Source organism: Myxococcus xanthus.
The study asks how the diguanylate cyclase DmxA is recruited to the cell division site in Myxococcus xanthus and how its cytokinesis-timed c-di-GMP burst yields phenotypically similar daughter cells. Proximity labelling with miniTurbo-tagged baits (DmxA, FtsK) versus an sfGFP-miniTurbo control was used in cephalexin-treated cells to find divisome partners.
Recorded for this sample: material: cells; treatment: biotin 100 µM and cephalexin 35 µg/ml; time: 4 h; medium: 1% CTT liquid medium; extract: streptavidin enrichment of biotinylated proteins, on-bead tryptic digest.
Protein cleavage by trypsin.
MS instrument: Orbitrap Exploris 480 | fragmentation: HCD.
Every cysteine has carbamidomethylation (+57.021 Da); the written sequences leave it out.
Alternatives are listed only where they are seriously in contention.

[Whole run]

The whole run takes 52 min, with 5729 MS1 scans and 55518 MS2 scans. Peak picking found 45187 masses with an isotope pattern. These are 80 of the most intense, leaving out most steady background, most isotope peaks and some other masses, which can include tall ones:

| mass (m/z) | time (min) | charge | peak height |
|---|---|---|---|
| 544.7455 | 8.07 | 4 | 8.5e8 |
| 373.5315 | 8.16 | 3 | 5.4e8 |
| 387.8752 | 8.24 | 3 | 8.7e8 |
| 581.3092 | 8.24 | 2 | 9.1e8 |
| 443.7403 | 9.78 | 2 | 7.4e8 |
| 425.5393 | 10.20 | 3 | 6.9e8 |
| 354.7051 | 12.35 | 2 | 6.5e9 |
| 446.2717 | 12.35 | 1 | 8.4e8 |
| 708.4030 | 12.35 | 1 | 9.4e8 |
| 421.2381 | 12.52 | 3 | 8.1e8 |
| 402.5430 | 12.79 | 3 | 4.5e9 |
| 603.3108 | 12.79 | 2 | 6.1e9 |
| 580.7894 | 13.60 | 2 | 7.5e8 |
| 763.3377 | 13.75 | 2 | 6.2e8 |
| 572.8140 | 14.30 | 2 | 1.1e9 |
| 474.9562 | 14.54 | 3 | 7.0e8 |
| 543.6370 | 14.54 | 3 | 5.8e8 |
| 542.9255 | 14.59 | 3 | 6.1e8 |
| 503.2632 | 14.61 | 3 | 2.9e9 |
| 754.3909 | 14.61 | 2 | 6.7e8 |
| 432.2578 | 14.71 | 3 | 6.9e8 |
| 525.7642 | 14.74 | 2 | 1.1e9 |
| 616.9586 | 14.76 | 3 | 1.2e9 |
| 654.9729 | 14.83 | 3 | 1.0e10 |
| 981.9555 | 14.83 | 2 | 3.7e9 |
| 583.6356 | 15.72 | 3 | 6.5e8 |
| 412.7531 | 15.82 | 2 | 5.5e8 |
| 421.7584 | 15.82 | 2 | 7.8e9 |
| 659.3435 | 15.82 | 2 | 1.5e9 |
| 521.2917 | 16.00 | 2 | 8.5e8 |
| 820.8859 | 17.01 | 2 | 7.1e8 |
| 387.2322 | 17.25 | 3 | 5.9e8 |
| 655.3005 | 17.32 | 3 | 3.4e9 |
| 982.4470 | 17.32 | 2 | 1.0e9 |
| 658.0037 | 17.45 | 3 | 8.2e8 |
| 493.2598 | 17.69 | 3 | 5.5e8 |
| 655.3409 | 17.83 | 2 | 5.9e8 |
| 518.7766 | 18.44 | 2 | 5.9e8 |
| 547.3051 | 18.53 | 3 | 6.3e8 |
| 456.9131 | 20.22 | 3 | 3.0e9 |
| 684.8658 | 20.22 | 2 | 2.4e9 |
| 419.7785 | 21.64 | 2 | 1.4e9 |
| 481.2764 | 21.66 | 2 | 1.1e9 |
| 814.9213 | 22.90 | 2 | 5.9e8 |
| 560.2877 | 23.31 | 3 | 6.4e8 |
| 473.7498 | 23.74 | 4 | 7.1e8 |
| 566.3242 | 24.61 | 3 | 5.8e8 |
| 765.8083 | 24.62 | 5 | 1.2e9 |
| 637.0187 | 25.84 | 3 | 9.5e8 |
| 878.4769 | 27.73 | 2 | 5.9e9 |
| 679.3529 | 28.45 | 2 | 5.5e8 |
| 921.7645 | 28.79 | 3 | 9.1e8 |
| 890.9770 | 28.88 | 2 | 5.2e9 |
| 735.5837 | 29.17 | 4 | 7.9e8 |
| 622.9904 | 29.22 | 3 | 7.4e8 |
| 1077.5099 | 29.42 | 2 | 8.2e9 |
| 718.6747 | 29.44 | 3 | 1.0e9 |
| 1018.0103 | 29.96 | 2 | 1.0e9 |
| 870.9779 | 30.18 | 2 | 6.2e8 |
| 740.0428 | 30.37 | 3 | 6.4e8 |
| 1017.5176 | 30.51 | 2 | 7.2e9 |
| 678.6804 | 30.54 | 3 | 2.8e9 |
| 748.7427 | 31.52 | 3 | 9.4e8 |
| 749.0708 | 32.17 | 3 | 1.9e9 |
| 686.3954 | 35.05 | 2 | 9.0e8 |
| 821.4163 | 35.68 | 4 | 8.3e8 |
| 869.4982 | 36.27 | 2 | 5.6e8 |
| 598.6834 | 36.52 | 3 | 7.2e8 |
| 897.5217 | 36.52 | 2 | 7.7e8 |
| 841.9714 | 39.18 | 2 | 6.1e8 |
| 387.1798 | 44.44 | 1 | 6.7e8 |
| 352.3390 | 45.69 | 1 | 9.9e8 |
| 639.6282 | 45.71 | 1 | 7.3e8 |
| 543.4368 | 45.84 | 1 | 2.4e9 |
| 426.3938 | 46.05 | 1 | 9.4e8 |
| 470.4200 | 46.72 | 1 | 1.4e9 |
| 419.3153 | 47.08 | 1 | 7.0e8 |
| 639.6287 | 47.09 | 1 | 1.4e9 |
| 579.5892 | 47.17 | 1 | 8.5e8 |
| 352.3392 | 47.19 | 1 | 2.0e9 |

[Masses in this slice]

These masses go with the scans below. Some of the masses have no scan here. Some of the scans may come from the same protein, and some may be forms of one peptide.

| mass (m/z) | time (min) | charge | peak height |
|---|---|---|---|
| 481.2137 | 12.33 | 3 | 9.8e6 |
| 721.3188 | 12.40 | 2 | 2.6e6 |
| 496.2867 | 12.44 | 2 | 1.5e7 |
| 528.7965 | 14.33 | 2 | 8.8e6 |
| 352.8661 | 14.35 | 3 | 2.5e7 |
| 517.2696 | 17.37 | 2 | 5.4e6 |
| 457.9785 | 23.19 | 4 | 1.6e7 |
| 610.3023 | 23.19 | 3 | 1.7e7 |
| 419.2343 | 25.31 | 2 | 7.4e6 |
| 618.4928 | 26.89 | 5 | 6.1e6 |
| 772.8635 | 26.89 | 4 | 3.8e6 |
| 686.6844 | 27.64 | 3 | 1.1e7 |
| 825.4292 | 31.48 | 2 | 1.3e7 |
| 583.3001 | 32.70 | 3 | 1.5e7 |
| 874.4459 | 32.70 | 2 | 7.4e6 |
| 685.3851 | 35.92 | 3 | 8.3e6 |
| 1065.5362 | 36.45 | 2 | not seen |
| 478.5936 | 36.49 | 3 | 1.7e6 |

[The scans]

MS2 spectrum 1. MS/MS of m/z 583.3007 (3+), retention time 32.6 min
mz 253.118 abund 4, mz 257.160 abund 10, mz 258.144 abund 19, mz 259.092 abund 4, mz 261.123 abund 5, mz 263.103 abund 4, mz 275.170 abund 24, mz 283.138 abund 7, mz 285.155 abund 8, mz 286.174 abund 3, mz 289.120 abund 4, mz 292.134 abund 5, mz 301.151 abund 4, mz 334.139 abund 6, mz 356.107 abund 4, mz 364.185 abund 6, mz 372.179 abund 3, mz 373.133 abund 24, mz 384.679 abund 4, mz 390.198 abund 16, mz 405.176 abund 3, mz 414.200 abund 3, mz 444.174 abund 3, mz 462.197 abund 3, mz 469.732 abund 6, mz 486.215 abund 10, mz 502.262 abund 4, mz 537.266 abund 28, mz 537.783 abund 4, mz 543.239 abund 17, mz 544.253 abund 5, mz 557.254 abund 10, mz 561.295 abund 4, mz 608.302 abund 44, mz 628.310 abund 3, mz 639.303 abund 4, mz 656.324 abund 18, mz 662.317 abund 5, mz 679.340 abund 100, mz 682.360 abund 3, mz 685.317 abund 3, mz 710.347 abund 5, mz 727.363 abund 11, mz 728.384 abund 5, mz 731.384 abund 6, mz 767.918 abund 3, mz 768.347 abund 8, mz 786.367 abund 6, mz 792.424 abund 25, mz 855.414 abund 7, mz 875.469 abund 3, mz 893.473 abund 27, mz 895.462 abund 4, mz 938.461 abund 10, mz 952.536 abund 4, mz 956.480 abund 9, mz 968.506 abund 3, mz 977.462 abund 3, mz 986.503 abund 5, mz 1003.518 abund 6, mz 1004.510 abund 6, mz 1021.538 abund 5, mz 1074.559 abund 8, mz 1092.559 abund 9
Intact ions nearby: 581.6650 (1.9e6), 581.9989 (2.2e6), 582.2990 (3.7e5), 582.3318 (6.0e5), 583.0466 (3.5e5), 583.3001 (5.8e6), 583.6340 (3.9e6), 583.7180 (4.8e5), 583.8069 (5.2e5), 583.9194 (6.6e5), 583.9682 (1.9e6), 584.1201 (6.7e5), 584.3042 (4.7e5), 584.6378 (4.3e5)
Annotated peaks: 275.170 [y2], 390.198 [y3], 537.266 [y4], 608.302 [y5], 679.340 [y6], 792.424 [y7], 893.473 [y8], 1021.538 [y9], 1092.559 [y10], 285.155 [b3], 414.200 [b4], 543.239 [b5], 656.324 [b6], 727.363 [b7], 855.414 [b8], 258.144 [y2-NH3], 662.317 [y6-NH3], 875.469 [y8-H2O], 1003.518 [y9-H2O], 1004.510 [y9-NH3], 502.262 [y9-H2O^2], 1074.559 [y10-H2O], 537.783 [y10-H2O^2], 639.303 [b6-NH3], 938.461 [b9-H2O], 257.160 [a3], 259.092 [EE internal], 263.103 [FD internal], 283.138 [AQT-H2O internal], 286.174 [TLA internal], 301.151 [AQT internal], 334.139 [AFD internal], 372.179 [EEI internal], 373.133 [NEE internal], 405.176 [AAFD internal], 462.197 [AFDQ internal], 486.215 [NEEI internal]
Candidate peptides: {"AVNEEIAQTLAAFDQK": "99%"}
From: adenosine deaminase (BHS09_07510, A0AAE6FXB9)

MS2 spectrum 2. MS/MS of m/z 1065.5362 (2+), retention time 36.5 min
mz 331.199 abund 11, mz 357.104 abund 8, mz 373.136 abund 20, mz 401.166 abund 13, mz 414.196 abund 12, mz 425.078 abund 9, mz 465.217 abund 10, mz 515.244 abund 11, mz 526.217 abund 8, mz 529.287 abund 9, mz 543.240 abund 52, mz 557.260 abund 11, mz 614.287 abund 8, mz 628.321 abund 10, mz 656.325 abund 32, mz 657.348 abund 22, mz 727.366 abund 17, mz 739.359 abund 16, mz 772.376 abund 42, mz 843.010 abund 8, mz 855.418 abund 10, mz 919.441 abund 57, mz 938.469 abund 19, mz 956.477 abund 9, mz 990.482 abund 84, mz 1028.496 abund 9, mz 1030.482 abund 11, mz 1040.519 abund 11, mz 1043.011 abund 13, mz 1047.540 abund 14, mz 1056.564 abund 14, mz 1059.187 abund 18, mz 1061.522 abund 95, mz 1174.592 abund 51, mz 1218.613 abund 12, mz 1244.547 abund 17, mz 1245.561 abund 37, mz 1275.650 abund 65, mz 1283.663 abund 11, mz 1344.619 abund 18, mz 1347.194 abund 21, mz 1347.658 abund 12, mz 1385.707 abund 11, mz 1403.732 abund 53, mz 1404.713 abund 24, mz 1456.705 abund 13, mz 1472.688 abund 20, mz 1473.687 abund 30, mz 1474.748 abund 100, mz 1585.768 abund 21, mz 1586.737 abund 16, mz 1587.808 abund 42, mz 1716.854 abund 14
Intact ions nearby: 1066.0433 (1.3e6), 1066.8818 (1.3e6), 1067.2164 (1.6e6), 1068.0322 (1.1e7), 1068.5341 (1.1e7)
Compared with scan 1, this peptide measures about 382.18 Da heavier. The peaks in common include scan 1's b4, b5, b6, b7 and b8. Shifted by that mass: scan 1's y2 to 657.348 (y3 here), y3 to 772.376 (y4 here), y4 to 919.441 (y5 here), y5 to 990.482 (y6 here), y6 to 1061.522 (y7 here).
Annotated peaks: 529.287 [y2], 657.348 [y3], 772.376 [y4], 919.441 [y5], 990.482 [y6], 1061.522 [y7], 1174.592 [y8], 1275.650 [y9], 1403.732 [y10], 1474.748 [y11], 1587.808 [y12], 1716.854 [y13], 414.196 [b4], 543.240 [b5], 656.325 [b6], 727.366 [b7], 855.418 [b8], 956.477 [b9], 1385.707 [y10-H2O], 526.217 [b5-NH3], 938.469 [b9-H2O], 1456.705 [b14-NH3], 515.244 [a5], 373.136 [NEE internal]
Candidate peptides: {"AVNEEIAQTLAAFDQK(bio)R": "90%"}
From: adenosine deaminase (BHS09_07510, A0AAE6FXB9)

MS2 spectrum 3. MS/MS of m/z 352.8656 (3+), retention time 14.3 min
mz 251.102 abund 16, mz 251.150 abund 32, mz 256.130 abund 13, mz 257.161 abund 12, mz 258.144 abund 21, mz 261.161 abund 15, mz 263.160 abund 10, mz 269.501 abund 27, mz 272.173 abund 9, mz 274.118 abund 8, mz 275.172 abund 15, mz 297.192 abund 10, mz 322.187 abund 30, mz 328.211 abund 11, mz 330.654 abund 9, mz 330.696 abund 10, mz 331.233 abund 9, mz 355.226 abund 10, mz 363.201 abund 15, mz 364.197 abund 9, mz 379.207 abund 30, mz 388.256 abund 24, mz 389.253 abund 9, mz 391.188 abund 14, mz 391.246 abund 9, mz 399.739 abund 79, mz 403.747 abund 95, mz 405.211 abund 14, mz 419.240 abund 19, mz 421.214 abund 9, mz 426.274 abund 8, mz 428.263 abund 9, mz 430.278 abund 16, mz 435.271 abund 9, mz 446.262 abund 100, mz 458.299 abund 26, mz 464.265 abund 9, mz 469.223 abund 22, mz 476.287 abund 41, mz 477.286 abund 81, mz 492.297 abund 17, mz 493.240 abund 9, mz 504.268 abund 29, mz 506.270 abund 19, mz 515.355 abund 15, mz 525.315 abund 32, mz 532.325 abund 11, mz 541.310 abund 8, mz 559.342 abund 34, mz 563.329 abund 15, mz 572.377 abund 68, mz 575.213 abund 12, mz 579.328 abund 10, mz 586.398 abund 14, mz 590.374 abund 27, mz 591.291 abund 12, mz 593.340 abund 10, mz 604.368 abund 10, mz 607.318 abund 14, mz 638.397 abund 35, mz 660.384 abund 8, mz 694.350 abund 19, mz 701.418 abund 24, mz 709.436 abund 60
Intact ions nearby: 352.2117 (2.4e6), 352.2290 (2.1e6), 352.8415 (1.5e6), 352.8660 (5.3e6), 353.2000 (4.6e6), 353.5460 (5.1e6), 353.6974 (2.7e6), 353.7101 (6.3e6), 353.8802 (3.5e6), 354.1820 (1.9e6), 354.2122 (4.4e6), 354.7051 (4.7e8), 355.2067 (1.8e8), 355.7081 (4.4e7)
Annotated peaks: 275.172 [y2], 388.256 [y3], 525.315 [y4], 263.160 [y4^2], 638.397 [y5], 709.436 [y6], 355.226 [y6^2], 403.747 [y7^2], 269.501 [y7^3], 251.102 [b2], 257.161 [y2-H2O], 258.144 [y2-NH3], 256.130 [SPA internal], 322.187 [ALH internal], 379.207 [HLQ internal], 419.240 [PALH internal], 435.271 [ALHL internal], 532.325 [PALHL internal], 660.384 [PALHLQ internal]
Candidate peptides: {"YSPALHLQK": "99%"}
From: adenosine deaminase (BHS09_07510, A0AAE6FXB9)

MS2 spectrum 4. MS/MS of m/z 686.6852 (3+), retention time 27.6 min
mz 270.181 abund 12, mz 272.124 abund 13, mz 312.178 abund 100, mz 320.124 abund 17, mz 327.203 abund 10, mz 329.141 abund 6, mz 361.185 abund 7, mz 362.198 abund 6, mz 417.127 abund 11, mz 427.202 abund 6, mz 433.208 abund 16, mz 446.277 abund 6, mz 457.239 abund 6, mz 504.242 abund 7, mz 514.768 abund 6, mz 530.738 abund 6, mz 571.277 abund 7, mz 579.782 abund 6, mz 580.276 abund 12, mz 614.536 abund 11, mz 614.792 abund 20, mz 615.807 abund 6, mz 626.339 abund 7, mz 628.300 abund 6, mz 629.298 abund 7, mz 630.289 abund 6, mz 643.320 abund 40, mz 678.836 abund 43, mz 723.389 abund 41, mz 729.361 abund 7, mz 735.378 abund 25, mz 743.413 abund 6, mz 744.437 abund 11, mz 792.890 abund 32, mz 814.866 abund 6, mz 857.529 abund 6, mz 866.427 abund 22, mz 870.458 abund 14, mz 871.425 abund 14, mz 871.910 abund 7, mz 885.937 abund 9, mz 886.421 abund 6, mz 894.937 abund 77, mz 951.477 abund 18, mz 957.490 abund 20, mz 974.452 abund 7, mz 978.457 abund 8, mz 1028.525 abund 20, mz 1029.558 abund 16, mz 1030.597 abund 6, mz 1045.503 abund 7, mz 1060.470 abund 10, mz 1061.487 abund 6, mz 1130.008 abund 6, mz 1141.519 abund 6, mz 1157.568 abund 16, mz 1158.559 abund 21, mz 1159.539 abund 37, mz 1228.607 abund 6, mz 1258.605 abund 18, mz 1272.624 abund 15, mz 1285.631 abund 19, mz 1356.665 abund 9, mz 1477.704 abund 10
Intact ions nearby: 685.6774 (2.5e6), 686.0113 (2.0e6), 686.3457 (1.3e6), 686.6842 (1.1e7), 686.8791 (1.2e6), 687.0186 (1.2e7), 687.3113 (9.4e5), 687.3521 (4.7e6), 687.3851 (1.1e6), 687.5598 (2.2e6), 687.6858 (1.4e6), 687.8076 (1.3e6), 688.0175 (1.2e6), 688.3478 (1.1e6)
Annotated peaks: 312.178 [y2], 427.202 [y3], 626.339 [y5], 723.389 [y6], 362.198 [y6^2], 870.458 [y7], 957.490 [y8], 1028.525 [y9], 514.768 [y9^2], 1157.568 [y10], 1228.607 [y11], 1285.631 [y12], 643.320 [y12^2], 1356.665 [y13], 678.836 [y13^2], 735.378 [y14^2], 792.890 [y15^2], 866.427 [y16^2], 894.937 [y17^2], 951.477 [y18^2], 270.181 [b3], 327.203 [b4], 885.937 [y17-H2O^2], 886.421 [y17-NH3^2], 272.124 [AEA internal], 320.124 [GFD internal], 433.208 [IGFD internal]
Candidate peptides: {"GVIGFDLAGAEASFPAKDHR": "99%"}
From: adenosine deaminase (BHS09_07510, A0AAE6FXB9)

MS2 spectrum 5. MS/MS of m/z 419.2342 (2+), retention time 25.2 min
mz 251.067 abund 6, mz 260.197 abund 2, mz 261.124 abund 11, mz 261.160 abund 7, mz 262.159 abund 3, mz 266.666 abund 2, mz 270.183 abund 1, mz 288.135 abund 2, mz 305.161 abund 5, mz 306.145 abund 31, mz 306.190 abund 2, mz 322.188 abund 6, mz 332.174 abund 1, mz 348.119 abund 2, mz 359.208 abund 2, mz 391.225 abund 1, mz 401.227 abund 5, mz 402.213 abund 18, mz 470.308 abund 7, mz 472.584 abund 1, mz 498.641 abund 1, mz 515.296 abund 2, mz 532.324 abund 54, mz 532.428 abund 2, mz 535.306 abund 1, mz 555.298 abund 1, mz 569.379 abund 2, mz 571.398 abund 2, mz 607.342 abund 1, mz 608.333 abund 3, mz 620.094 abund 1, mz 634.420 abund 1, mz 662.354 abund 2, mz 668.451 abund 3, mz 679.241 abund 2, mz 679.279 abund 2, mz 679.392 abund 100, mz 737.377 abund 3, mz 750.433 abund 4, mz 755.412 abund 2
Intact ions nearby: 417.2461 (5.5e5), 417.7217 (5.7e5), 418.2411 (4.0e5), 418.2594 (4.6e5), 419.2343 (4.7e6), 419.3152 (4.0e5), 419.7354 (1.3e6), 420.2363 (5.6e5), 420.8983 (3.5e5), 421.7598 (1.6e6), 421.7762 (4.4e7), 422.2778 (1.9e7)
Annotated peaks: 322.188 [y2], 532.324 [y4], 266.666 [y4^2], 679.392 [y5], 750.433 [y6], 306.145 [b3], 305.161 [y2-NH3], 401.227 [y3-H2O], 402.213 [y3-NH3], 515.296 [y4-NH3], 288.135 [b3-H2O], 261.160 [FL internal]
Candidate peptides: {"SAFLPFR": "99%"}
From: adenosine deaminase (BHS09_07510, A0AAE6FXB9)

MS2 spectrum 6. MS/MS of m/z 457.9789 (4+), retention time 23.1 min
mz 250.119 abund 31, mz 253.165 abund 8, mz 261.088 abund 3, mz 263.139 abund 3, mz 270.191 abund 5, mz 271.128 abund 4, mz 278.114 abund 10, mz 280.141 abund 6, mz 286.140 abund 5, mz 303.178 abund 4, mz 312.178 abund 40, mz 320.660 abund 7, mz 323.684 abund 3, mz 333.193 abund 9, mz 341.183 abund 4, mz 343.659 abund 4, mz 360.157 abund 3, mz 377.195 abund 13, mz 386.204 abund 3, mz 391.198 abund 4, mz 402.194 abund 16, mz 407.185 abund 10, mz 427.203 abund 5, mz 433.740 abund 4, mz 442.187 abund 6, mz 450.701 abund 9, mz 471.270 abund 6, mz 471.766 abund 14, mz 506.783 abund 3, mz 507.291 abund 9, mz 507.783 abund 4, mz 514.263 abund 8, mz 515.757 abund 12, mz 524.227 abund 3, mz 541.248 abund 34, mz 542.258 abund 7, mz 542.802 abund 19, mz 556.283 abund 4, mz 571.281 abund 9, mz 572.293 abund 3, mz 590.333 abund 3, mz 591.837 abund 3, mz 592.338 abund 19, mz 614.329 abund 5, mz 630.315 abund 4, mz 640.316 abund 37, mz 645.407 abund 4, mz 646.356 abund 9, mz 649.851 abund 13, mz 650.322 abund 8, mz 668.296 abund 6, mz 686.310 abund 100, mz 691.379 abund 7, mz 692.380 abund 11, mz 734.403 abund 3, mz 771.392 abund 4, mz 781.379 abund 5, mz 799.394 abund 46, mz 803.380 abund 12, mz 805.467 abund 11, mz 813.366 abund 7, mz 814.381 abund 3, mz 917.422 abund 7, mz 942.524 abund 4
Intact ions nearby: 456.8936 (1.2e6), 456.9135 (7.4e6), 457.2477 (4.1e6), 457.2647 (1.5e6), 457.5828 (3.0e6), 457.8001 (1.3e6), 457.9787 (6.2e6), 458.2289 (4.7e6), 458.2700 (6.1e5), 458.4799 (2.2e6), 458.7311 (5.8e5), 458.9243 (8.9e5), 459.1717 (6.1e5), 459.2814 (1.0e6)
Annotated peaks: 312.178 [y2], 427.203 [y3], 541.248 [y4], 271.128 [y4^2], 640.316 [y5], 320.660 [y5^2], 803.380 [y6], 402.194 [y6^2], 917.422 [y7], 515.757 [y8^2], 572.293 [y9^2], 270.191 [b2], 514.263 [b4], 571.281 [b5], 686.310 [b6], 343.659 [b6^2], 799.394 [b7], 524.227 [y4-NH3], 450.701 [y7-NH3^2], 253.165 [b2-NH3], 668.296 [b6-H2O], 781.379 [b7-H2O], 391.198 [b7-H2O^2], 250.119 [NY-CO internal], 263.139 [YV internal], 278.114 [NY internal], 286.140 [GDL internal]
Candidate peptides: {"LREDGDLLNYVNDHR": "99%"}
From: adenosine deaminase (BHS09_07510, A0AAE6FXB9)

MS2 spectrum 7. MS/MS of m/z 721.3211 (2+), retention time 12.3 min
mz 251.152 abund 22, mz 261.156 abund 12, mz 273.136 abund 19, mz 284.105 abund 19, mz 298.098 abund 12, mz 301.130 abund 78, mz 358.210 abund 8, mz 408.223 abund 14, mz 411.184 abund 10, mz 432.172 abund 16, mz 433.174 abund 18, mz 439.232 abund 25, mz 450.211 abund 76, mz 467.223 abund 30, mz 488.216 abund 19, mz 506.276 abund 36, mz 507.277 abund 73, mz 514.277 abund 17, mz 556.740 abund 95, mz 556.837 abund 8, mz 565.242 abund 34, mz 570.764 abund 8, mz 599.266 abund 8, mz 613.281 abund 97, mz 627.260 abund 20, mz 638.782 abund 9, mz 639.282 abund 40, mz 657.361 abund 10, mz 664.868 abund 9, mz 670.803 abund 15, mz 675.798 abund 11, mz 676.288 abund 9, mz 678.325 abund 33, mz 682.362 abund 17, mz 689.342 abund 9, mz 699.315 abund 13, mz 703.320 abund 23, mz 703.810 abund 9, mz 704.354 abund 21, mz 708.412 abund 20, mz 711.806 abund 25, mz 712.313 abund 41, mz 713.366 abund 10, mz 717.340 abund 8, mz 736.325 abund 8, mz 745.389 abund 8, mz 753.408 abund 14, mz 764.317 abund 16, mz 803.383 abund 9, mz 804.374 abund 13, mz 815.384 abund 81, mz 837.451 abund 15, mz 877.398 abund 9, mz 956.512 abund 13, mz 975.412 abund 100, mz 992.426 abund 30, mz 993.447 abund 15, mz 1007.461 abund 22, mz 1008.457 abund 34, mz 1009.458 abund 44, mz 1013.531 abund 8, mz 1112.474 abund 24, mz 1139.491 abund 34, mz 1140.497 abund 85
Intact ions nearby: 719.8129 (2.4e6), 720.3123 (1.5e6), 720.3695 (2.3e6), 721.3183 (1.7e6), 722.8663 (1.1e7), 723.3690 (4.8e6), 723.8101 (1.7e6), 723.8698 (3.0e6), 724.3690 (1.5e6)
Annotated peaks: 450.211 [y4], 565.242 [y5], 678.325 [y6], 815.384 [y7], 975.412 [y8], 488.216 [y8^2], 1112.474 [y9], 556.740 [y9^2], 613.281 [y10^2], 670.803 [y11^2], 467.223 [b4], 627.260 [b5], 764.317 [b6], 877.398 [b7], 992.426 [b8], 439.232 [a4], 736.325 [a6], 712.313 [prec-H2O^2], 251.152 [LH internal], 298.098 [HC internal], 411.184 [LHC internal]
Candidate peptides: {"TDLHCHLDGSMR": "99%"}
From: adenosine deaminase (BHS09_07510, A0AAE6FXB9)

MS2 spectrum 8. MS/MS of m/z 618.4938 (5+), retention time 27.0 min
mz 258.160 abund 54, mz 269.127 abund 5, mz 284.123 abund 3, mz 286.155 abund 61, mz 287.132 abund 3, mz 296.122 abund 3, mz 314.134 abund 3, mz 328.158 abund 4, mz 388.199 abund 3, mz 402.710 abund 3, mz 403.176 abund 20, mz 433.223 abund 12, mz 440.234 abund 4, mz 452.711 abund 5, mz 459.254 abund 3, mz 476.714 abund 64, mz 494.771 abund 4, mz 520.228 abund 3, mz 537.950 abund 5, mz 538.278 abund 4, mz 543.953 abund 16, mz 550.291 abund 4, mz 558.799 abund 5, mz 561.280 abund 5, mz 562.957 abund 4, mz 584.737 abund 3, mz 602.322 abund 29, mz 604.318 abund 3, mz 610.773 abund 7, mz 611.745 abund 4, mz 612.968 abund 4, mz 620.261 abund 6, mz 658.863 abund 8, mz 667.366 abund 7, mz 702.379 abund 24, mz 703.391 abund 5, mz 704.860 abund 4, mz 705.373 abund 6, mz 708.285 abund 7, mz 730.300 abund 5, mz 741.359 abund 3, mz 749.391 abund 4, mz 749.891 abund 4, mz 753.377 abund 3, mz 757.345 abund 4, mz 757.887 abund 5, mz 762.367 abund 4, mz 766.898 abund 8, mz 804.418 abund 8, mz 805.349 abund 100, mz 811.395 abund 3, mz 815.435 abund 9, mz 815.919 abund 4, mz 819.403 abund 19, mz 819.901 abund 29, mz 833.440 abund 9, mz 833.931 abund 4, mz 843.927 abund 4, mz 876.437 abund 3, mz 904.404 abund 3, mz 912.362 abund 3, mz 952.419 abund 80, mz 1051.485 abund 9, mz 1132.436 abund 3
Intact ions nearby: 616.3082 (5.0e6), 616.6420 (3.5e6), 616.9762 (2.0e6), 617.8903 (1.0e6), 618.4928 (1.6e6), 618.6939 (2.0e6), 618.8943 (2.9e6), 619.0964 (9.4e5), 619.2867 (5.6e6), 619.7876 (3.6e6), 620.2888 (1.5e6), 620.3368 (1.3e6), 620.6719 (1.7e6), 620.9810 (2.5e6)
Annotated peaks: 440.234 [y4], 667.366 [y6], 804.418 [y7], 402.710 [y7^2], 459.254 [y8^2], 494.771 [y9^2], 558.799 [y10^2], 602.322 [y11^2], 658.863 [y12^2], 702.379 [y13^2], 766.898 [y14^2], 815.435 [y15^2], 543.953 [y15^3], 843.927 [y16^2], 562.957 [y16^3], 328.158 [b3], 520.228 [b10^2], 584.737 [b11^2], 620.261 [b12^2], 730.300 [b14^2], 550.291 [y10-NH3^2], 757.887 [y14-H2O^2], 611.745 [b12-NH3^2], 284.123 [GPE internal], 287.132 [SQA internal], 296.122 [PES-H2O internal], 314.134 [PES internal]
Candidate peptides: {"NNVNCTAHAGEAYGPESISQAIHNLGAHR": "99%"}
From: adenosine deaminase (BHS09_07510, A0AAE6FXB9)
Probably co-isolated: WVFPGMESER [z=2] - 286.155 [b2], 433.223 [b3], 805.349 [y7], 952.419 [y8], 1051.485 [y9]

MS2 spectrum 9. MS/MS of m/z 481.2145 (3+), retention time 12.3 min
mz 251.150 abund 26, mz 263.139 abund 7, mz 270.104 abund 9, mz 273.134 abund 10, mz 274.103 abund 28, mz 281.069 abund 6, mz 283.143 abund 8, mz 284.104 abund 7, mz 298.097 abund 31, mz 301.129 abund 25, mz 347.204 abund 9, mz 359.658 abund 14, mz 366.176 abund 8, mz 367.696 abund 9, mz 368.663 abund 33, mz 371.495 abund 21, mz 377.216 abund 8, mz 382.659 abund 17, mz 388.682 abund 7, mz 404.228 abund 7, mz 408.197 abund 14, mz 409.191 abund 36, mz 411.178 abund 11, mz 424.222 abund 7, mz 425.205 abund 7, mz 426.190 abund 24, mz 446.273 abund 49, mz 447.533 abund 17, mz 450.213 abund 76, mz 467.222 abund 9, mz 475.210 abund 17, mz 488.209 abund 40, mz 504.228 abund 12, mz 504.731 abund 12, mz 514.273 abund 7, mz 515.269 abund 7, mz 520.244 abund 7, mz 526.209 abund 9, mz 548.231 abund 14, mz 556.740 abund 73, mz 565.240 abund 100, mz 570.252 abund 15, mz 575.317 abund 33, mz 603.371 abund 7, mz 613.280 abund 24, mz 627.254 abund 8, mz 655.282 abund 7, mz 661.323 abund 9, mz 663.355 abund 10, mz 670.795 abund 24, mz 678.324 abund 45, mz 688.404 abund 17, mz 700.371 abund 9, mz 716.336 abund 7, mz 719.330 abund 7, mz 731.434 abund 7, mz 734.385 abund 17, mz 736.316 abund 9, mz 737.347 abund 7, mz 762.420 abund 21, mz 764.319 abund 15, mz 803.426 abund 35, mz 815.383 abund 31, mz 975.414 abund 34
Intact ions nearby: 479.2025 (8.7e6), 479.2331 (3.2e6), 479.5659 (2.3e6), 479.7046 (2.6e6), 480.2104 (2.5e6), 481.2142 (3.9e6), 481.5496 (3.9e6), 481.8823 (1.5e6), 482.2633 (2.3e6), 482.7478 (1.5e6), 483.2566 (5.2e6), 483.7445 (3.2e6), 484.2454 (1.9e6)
The same neutral mass as scan 7, at another charge and at about the same time. Recurring here: scan 7's y5, y6, y7, y8, y8^2, y9^2, y10^2 and y11^2.
Annotated peaks: 450.213 [y4], 565.240 [y5], 678.324 [y6], 815.383 [y7], 408.197 [y7^2], 975.414 [y8], 488.209 [y8^2], 556.740 [y9^2], 371.495 [y9^3], 613.280 [y10^2], 409.191 [y10^3], 670.795 [y11^2], 447.533 [y11^3], 467.222 [b4], 627.254 [b5], 764.319 [b6], 382.659 [b6^2], 548.231 [y9-NH3^2], 736.316 [a6], 475.210 [prec-H2O^3], 251.150 [LH internal], 270.104 [HC-CO internal], 298.097 [HC internal], 366.176 [DLH internal], 411.178 [LHC internal], 526.209 [DLHC internal]
Candidate peptides: {"TDLHCHLDGSMR": "99%"}
From: adenosine deaminase (BHS09_07510, A0AAE6FXB9)
Probably co-isolated: SADLEVTAR [z=2] - 274.103 [b3], 347.204 [y3], 446.273 [y4], 575.317 [y5], 803.426 [y7]

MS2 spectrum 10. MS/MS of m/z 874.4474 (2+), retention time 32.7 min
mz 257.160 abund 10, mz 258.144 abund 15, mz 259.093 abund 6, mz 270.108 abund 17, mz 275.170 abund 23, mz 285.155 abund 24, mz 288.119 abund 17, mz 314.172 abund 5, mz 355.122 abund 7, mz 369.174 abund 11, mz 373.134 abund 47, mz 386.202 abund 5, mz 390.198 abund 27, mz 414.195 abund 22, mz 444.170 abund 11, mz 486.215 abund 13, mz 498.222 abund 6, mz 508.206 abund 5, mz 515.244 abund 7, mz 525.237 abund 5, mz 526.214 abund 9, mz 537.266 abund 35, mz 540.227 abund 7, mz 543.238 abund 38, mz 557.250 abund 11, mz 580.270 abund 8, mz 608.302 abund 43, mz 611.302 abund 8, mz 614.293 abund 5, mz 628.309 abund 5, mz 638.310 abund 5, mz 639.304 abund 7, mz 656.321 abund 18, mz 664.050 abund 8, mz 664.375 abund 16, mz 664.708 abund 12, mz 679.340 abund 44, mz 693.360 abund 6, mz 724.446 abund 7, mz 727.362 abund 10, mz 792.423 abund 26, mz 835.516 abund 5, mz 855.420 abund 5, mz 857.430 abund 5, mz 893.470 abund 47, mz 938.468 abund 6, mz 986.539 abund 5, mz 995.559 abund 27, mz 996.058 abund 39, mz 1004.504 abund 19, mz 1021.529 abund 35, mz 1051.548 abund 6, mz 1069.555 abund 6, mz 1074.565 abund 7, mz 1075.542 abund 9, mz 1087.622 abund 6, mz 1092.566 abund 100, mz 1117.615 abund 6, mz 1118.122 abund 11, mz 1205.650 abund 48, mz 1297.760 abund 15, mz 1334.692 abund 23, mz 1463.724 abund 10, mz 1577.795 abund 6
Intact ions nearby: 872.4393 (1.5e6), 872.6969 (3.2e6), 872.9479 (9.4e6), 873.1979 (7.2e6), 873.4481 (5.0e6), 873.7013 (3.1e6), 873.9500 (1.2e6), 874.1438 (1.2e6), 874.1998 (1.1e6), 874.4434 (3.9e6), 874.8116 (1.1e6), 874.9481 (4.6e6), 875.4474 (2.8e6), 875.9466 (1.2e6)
Same neutral mass as scan 1, in a different charge state and at about the same time. Shared peaks include that scan's y3, y4, y5, y6, y7, y8, y9 and y10.
Annotated peaks: 275.170 [y2], 390.198 [y3], 537.266 [y4], 608.302 [y5], 679.340 [y6], 792.423 [y7], 893.470 [y8], 1021.529 [y9], 1092.566 [y10], 1205.650 [y11], 1334.692 [y12], 1463.724 [y13], 285.155 [b3], 414.195 [b4], 543.238 [b5], 656.321 [b6], 727.362 [b7], 855.420 [b8], 1069.555 [b10], 258.144 [y2-NH3], 1004.504 [y9-NH3], 1074.565 [y10-H2O], 1075.542 [y10-NH3], 526.214 [b5-NH3], 638.310 [b6-H2O], 1051.548 [b10-H2O], 257.160 [a3], 386.202 [a4], 515.244 [a5], 259.093 [EE internal], 314.172 [EIA internal], 355.122 [NEE-H2O internal], 373.134 [NEE internal], 486.215 [NEEI internal]
Candidate peptides: {"AVNEEIAQTLAAFDQK": "99%"}
From: adenosine deaminase (BHS09_07510, A0AAE6FXB9)
Probably co-isolated: GETVPFPGPGGVDIPITVYPRPVQK [z=3] - 288.119 [b3], 724.446 [y6], 1087.622 [y9], 1297.760 [y11]

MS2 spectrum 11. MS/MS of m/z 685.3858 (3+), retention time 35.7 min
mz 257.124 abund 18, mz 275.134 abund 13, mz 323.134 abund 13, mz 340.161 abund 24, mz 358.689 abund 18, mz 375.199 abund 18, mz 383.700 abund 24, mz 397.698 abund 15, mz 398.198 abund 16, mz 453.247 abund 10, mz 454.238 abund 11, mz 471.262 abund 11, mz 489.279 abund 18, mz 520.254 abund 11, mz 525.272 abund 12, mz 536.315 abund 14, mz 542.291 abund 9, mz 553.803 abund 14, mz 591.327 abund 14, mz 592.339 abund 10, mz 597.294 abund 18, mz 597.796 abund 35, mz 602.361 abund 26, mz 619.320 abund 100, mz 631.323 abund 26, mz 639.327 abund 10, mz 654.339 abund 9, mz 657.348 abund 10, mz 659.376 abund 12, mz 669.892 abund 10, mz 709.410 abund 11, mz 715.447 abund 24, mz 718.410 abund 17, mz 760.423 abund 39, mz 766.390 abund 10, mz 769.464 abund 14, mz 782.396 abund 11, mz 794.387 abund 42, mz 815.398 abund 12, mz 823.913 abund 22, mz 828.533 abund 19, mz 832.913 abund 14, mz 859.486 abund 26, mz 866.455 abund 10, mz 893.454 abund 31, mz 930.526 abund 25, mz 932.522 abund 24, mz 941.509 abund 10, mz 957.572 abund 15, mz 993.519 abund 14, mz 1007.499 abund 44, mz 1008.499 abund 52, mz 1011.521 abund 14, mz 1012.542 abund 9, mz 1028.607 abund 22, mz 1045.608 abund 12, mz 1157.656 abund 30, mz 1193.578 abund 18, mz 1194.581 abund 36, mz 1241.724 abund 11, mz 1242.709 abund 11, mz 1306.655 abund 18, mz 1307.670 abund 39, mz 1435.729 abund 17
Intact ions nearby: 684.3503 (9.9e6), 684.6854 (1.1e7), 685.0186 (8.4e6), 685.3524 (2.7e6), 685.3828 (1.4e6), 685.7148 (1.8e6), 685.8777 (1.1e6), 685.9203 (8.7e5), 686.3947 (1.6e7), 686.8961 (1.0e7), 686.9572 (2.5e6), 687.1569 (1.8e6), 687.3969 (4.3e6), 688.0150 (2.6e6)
Annotated peaks: 659.376 [y5], 760.423 [y6], 859.486 [y7], 930.526 [y8], 1241.724 [y11], 669.892 [y12^2], 718.410 [y13^2], 520.254 [b4], 619.320 [b5], 358.689 [b6^2], 1011.521 [b9], 709.410 [y13-H2O^2], 893.454 [b8-NH3], 993.519 [b9-H2O], 553.803 [b10-H2O^2], 591.327 [a5]
Candidate peptides: {"RTDFVPPPTLAVTEELLR": "90%"}
From: adenosine deaminase (BHS09_07510, A0AAE6FXB9)

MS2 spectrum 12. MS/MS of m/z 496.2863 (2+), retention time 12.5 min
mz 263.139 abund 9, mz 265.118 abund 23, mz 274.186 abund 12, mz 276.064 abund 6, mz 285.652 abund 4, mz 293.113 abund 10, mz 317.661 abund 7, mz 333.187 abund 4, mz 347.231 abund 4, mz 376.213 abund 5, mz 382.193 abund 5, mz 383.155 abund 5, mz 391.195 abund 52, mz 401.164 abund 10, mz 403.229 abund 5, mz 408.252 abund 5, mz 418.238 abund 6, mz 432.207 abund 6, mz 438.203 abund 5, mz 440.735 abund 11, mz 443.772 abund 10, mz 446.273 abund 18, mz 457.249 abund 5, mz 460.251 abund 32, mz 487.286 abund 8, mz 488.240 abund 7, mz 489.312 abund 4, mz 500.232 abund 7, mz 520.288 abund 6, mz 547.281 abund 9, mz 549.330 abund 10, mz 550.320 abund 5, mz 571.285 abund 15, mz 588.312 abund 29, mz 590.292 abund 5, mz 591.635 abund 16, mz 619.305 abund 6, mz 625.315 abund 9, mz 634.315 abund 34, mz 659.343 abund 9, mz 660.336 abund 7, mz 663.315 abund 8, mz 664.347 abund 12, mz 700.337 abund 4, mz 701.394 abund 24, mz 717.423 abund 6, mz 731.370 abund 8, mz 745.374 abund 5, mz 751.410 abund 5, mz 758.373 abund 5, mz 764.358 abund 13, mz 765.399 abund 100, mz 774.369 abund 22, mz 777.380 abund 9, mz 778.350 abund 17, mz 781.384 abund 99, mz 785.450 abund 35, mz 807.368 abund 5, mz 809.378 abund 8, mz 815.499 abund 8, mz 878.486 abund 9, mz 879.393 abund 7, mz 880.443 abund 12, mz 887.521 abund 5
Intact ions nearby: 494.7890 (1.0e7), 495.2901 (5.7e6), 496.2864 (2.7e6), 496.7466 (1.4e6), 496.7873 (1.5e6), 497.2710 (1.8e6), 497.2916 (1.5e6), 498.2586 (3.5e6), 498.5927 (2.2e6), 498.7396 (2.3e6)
Annotated peaks: 347.231 [y3], 549.330 [y5], 664.347 [y6], 765.399 [y7], 878.486 [y8], 487.286 [prec-H2O^2]
Candidate peptides: {"LITDTTVTK": "99%"}
From: adenosine deaminase (BHS09_07510, A0AAE6FXB9)
Probably co-isolated: EYLQGEVR [z=2] - 274.186 [y2], 293.113 [b2], 403.229 [y3], 460.251 [y4], 588.312 [y5], 701.394 [y6]

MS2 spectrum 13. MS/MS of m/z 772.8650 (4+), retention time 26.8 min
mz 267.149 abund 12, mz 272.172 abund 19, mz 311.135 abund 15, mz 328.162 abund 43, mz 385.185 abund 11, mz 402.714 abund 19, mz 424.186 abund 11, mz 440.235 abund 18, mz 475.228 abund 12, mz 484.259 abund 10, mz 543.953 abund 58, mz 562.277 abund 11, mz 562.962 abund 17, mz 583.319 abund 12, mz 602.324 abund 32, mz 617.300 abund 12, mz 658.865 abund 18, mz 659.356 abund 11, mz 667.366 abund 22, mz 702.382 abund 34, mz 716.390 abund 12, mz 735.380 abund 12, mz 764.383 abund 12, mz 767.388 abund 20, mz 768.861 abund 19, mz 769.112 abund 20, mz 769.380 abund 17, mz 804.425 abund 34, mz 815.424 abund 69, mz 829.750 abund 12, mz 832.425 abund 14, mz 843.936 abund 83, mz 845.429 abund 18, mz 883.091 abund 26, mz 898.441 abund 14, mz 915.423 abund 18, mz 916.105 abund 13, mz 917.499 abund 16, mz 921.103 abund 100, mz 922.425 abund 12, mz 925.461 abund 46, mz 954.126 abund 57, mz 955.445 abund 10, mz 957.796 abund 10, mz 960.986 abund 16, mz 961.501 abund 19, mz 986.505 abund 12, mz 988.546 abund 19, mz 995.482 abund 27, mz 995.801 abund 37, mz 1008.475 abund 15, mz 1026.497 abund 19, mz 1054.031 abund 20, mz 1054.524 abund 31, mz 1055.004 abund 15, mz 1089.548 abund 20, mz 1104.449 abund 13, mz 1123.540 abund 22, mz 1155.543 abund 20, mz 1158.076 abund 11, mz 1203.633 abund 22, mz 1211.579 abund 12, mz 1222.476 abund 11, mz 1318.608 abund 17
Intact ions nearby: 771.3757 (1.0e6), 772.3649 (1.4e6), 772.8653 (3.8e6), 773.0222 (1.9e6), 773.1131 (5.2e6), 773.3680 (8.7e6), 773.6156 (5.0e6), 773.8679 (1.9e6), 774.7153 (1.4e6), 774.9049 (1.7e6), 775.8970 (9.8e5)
The same neutral mass as scan 8, in a different charge state and at about the same time. Shared peaks include scan 8's y7^2, y11^2, y12^2, y13^2, y15^2, y15^3, y16^2 and y16^3.
Annotated peaks: 440.235 [y4], 667.366 [y6], 804.425 [y7], 402.714 [y7^2], 917.499 [y8], 988.546 [y9], 1203.633 [y11], 602.324 [y11^2], 658.865 [y12^2], 702.382 [y13^2], 815.424 [y15^2], 543.953 [y15^3], 843.936 [y16^2], 562.962 [y16^3], 925.461 [y17^2], 960.986 [y18^2], 1054.031 [y20^2], 1089.548 [y21^2], 1158.076 [y22^2], 829.750 [y24^3], 883.091 [y25^3], 921.103 [y26^3], 954.126 [y27^3], 328.162 [b3], 311.135 [b3-NH3], 424.186 [b4-H2O], 1222.476 [b12-NH3], 1054.524 [y20^2 M+1]
Candidate peptides: {"NNVNCTAHAGEAYGPESISQAIHNLGAHR": "99%"}
From: adenosine deaminase (BHS09_07510, A0AAE6FXB9)

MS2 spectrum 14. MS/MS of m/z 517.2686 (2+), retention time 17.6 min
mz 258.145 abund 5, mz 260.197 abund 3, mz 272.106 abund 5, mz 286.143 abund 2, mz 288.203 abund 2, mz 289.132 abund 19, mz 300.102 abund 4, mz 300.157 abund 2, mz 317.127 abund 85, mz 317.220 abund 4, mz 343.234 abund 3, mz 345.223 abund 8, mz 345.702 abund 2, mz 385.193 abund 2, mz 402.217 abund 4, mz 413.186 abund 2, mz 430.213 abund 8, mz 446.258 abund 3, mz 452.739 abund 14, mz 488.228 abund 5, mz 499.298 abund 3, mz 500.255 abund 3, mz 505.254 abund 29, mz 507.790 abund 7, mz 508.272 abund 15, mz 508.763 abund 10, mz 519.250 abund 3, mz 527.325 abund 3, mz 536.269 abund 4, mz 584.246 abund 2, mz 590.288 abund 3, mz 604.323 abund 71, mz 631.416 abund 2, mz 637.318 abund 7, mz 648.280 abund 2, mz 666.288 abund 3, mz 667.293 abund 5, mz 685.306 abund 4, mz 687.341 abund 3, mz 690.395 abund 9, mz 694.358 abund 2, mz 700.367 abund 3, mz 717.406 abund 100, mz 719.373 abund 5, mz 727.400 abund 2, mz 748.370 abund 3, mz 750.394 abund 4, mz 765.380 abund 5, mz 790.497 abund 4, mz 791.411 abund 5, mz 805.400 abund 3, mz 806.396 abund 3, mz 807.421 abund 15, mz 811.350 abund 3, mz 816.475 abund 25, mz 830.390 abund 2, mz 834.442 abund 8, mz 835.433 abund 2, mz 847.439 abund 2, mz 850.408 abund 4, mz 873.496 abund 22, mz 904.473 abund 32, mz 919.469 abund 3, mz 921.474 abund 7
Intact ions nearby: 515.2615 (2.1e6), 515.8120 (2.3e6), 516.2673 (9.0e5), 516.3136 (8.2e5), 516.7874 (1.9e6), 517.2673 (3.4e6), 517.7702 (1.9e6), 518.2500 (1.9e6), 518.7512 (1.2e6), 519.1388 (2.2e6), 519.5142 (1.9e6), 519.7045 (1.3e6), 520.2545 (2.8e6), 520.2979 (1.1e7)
Annotated peaks: 288.203 [y2], 345.223 [y3], 505.254 [y4], 604.323 [y5], 717.406 [y6], 816.475 [y7], 873.496 [y8], 317.127 [b3], 430.213 [b4], 488.228 [y4-NH3], 289.132 [a3], 402.217 [a4]
Candidate peptides: {"CGVIVCGIR": "99%"}
From: adenosine deaminase (BHS09_07510, A0AAE6FXB9)
Probably co-isolated: KPGLTMVMR [z=2] - 536.269 [y4], 637.318 [y5], 750.394 [y6], 807.421 [y7], 904.473 [y8]

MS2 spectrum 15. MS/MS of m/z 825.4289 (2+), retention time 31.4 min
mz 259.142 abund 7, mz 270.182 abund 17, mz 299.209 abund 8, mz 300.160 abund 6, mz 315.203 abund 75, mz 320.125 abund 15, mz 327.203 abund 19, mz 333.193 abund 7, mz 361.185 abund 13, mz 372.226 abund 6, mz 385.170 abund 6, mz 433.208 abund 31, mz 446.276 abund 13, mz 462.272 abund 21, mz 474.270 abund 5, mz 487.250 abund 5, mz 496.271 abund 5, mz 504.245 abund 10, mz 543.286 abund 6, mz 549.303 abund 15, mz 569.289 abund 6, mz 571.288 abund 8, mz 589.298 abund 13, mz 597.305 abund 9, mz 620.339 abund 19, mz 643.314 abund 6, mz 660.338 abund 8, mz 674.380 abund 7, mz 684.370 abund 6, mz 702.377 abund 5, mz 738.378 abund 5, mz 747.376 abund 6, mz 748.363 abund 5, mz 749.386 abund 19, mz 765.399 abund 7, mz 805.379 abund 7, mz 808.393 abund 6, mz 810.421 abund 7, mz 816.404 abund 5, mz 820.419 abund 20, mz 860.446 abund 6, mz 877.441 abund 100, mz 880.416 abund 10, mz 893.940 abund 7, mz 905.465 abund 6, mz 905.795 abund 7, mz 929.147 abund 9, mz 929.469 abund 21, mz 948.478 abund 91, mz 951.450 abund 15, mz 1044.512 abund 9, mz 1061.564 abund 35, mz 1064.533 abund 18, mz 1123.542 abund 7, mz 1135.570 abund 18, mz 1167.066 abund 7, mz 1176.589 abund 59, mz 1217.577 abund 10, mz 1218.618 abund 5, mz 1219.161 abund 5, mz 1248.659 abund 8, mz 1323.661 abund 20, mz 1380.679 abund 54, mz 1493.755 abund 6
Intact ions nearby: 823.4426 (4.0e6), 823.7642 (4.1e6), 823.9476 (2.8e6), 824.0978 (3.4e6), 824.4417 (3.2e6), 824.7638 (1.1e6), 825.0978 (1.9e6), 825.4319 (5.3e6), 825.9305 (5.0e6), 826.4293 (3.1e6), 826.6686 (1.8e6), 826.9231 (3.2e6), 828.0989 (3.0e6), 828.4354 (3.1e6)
Compared with scan 4, this peptide measures about 408.19 Da lighter. Recurring here: that scan's b3 and b4. Shifted by that mass: scan 4's y6 to 315.203 (y3 here), y7 to 462.272 (y4 here), y8 to 549.303 (y5 here), y9 to 620.339 (y6 here), y10 to 749.386 (y7 here).
Annotated peaks: 315.203 [y3], 462.272 [y4], 549.303 [y5], 620.339 [y6], 749.386 [y7], 820.419 [y8], 877.441 [y9], 948.478 [y10], 1061.564 [y11], 1176.589 [y12], 1323.661 [y13], 1380.679 [y14], 1493.755 [y15], 270.182 [b3], 327.203 [b4], 474.270 [b5], 589.298 [b6], 702.377 [b7], 738.378 [y15-H2O^2], 571.288 [b6-H2O], 684.370 [b7-H2O], 299.209 [a4], 446.276 [a5], 320.125 [GFD internal], 433.208 [IGFD internal]
Candidate peptides: {"GVIGFDLAGAEASFPAK": "99%"}
From: adenosine deaminase (BHS09_07510, A0AAE6FXB9)

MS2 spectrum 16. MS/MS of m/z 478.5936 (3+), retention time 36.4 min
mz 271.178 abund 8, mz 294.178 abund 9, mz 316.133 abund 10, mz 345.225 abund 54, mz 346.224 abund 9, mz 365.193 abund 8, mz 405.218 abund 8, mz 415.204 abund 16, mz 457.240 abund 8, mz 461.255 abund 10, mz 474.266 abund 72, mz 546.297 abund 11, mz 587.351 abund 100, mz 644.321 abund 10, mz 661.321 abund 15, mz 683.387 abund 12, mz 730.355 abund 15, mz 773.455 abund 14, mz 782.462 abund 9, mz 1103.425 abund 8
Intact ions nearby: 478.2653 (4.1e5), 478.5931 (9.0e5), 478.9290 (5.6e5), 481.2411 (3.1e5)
Annotated peaks: 345.225 [y3], 474.266 [y4], 587.351 [y5], 294.178 [y5^2], 773.455 [y7], 546.297 [b5], 661.321 [b6], 271.178 [y2-NH3], 457.240 [y4-NH3], 316.133 [b3-H2O], 415.204 [b4-H2O]
Candidate peptides: {"MTTVIDSVLEGLR": "90%"}
From: adenosine deaminase (BHS09_07510, A0AAE6FXB9)

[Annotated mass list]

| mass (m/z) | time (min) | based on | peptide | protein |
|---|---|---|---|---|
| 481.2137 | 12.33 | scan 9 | TDLHCHLDGSMR | adenosine deaminase (A0AAE6FXB9) |
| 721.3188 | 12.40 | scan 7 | TDLHCHLDGSMR | adenosine deaminase (A0AAE6FXB9) |
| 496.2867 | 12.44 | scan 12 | LITDTTVTK | adenosine deaminase (A0AAE6FXB9) |
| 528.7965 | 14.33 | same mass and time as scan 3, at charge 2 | YSPALHLQK | adenosine deaminase (A0AAE6FXB9) |
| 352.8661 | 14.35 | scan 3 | YSPALHLQK | adenosine deaminase (A0AAE6FXB9) |
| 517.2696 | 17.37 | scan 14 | CGVIVCGIR | adenosine deaminase (A0AAE6FXB9) |
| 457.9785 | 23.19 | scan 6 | LREDGDLLNYVNDHR | adenosine deaminase (A0AAE6FXB9) |
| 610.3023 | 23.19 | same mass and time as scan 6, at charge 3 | LREDGDLLNYVNDHR | adenosine deaminase (A0AAE6FXB9) |
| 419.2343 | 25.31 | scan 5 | SAFLPFR | adenosine deaminase (A0AAE6FXB9) |
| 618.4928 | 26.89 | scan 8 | NNVNCTAHAGEAYGPESISQAIHNLGAHR | adenosine deaminase (A0AAE6FXB9) |
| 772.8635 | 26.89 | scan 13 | NNVNCTAHAGEAYGPESISQAIHNLGAHR | adenosine deaminase (A0AAE6FXB9) |
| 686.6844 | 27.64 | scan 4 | GVIGFDLAGAEASFPAKDHR | adenosine deaminase (A0AAE6FXB9) |
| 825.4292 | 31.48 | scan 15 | GVIGFDLAGAEASFPAK | adenosine deaminase (A0AAE6FXB9) |
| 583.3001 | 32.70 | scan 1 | AVNEEIAQTLAAFDQK | adenosine deaminase (A0AAE6FXB9) |
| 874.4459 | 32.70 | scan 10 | AVNEEIAQTLAAFDQK | adenosine deaminase (A0AAE6FXB9) |
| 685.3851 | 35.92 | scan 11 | RTDFVPPPTLAVTEELLR | adenosine deaminase (A0AAE6FXB9) |
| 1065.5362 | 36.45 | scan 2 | AVNEEIAQTLAAFDQK(bio)R | adenosine deaminase (A0AAE6FXB9) |
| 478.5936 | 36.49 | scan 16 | MTTVIDSVLEGLR | adenosine deaminase (A0AAE6FXB9) |

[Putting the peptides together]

- Scans 1, 2, 3, 4, 5, 6, 7, 8, 9, 10, 11, 12, 13, 14, 15 and 16: 13 peptides of adenosine deaminase (BHS09_07510, A0AAE6FXB9). These scans cover residues 21-38, 43-54, 133-141, 145-157, 167-175, 196-215, 224-252, 259-273, 315-323, 349-355 and 363-379 of its 386 residues.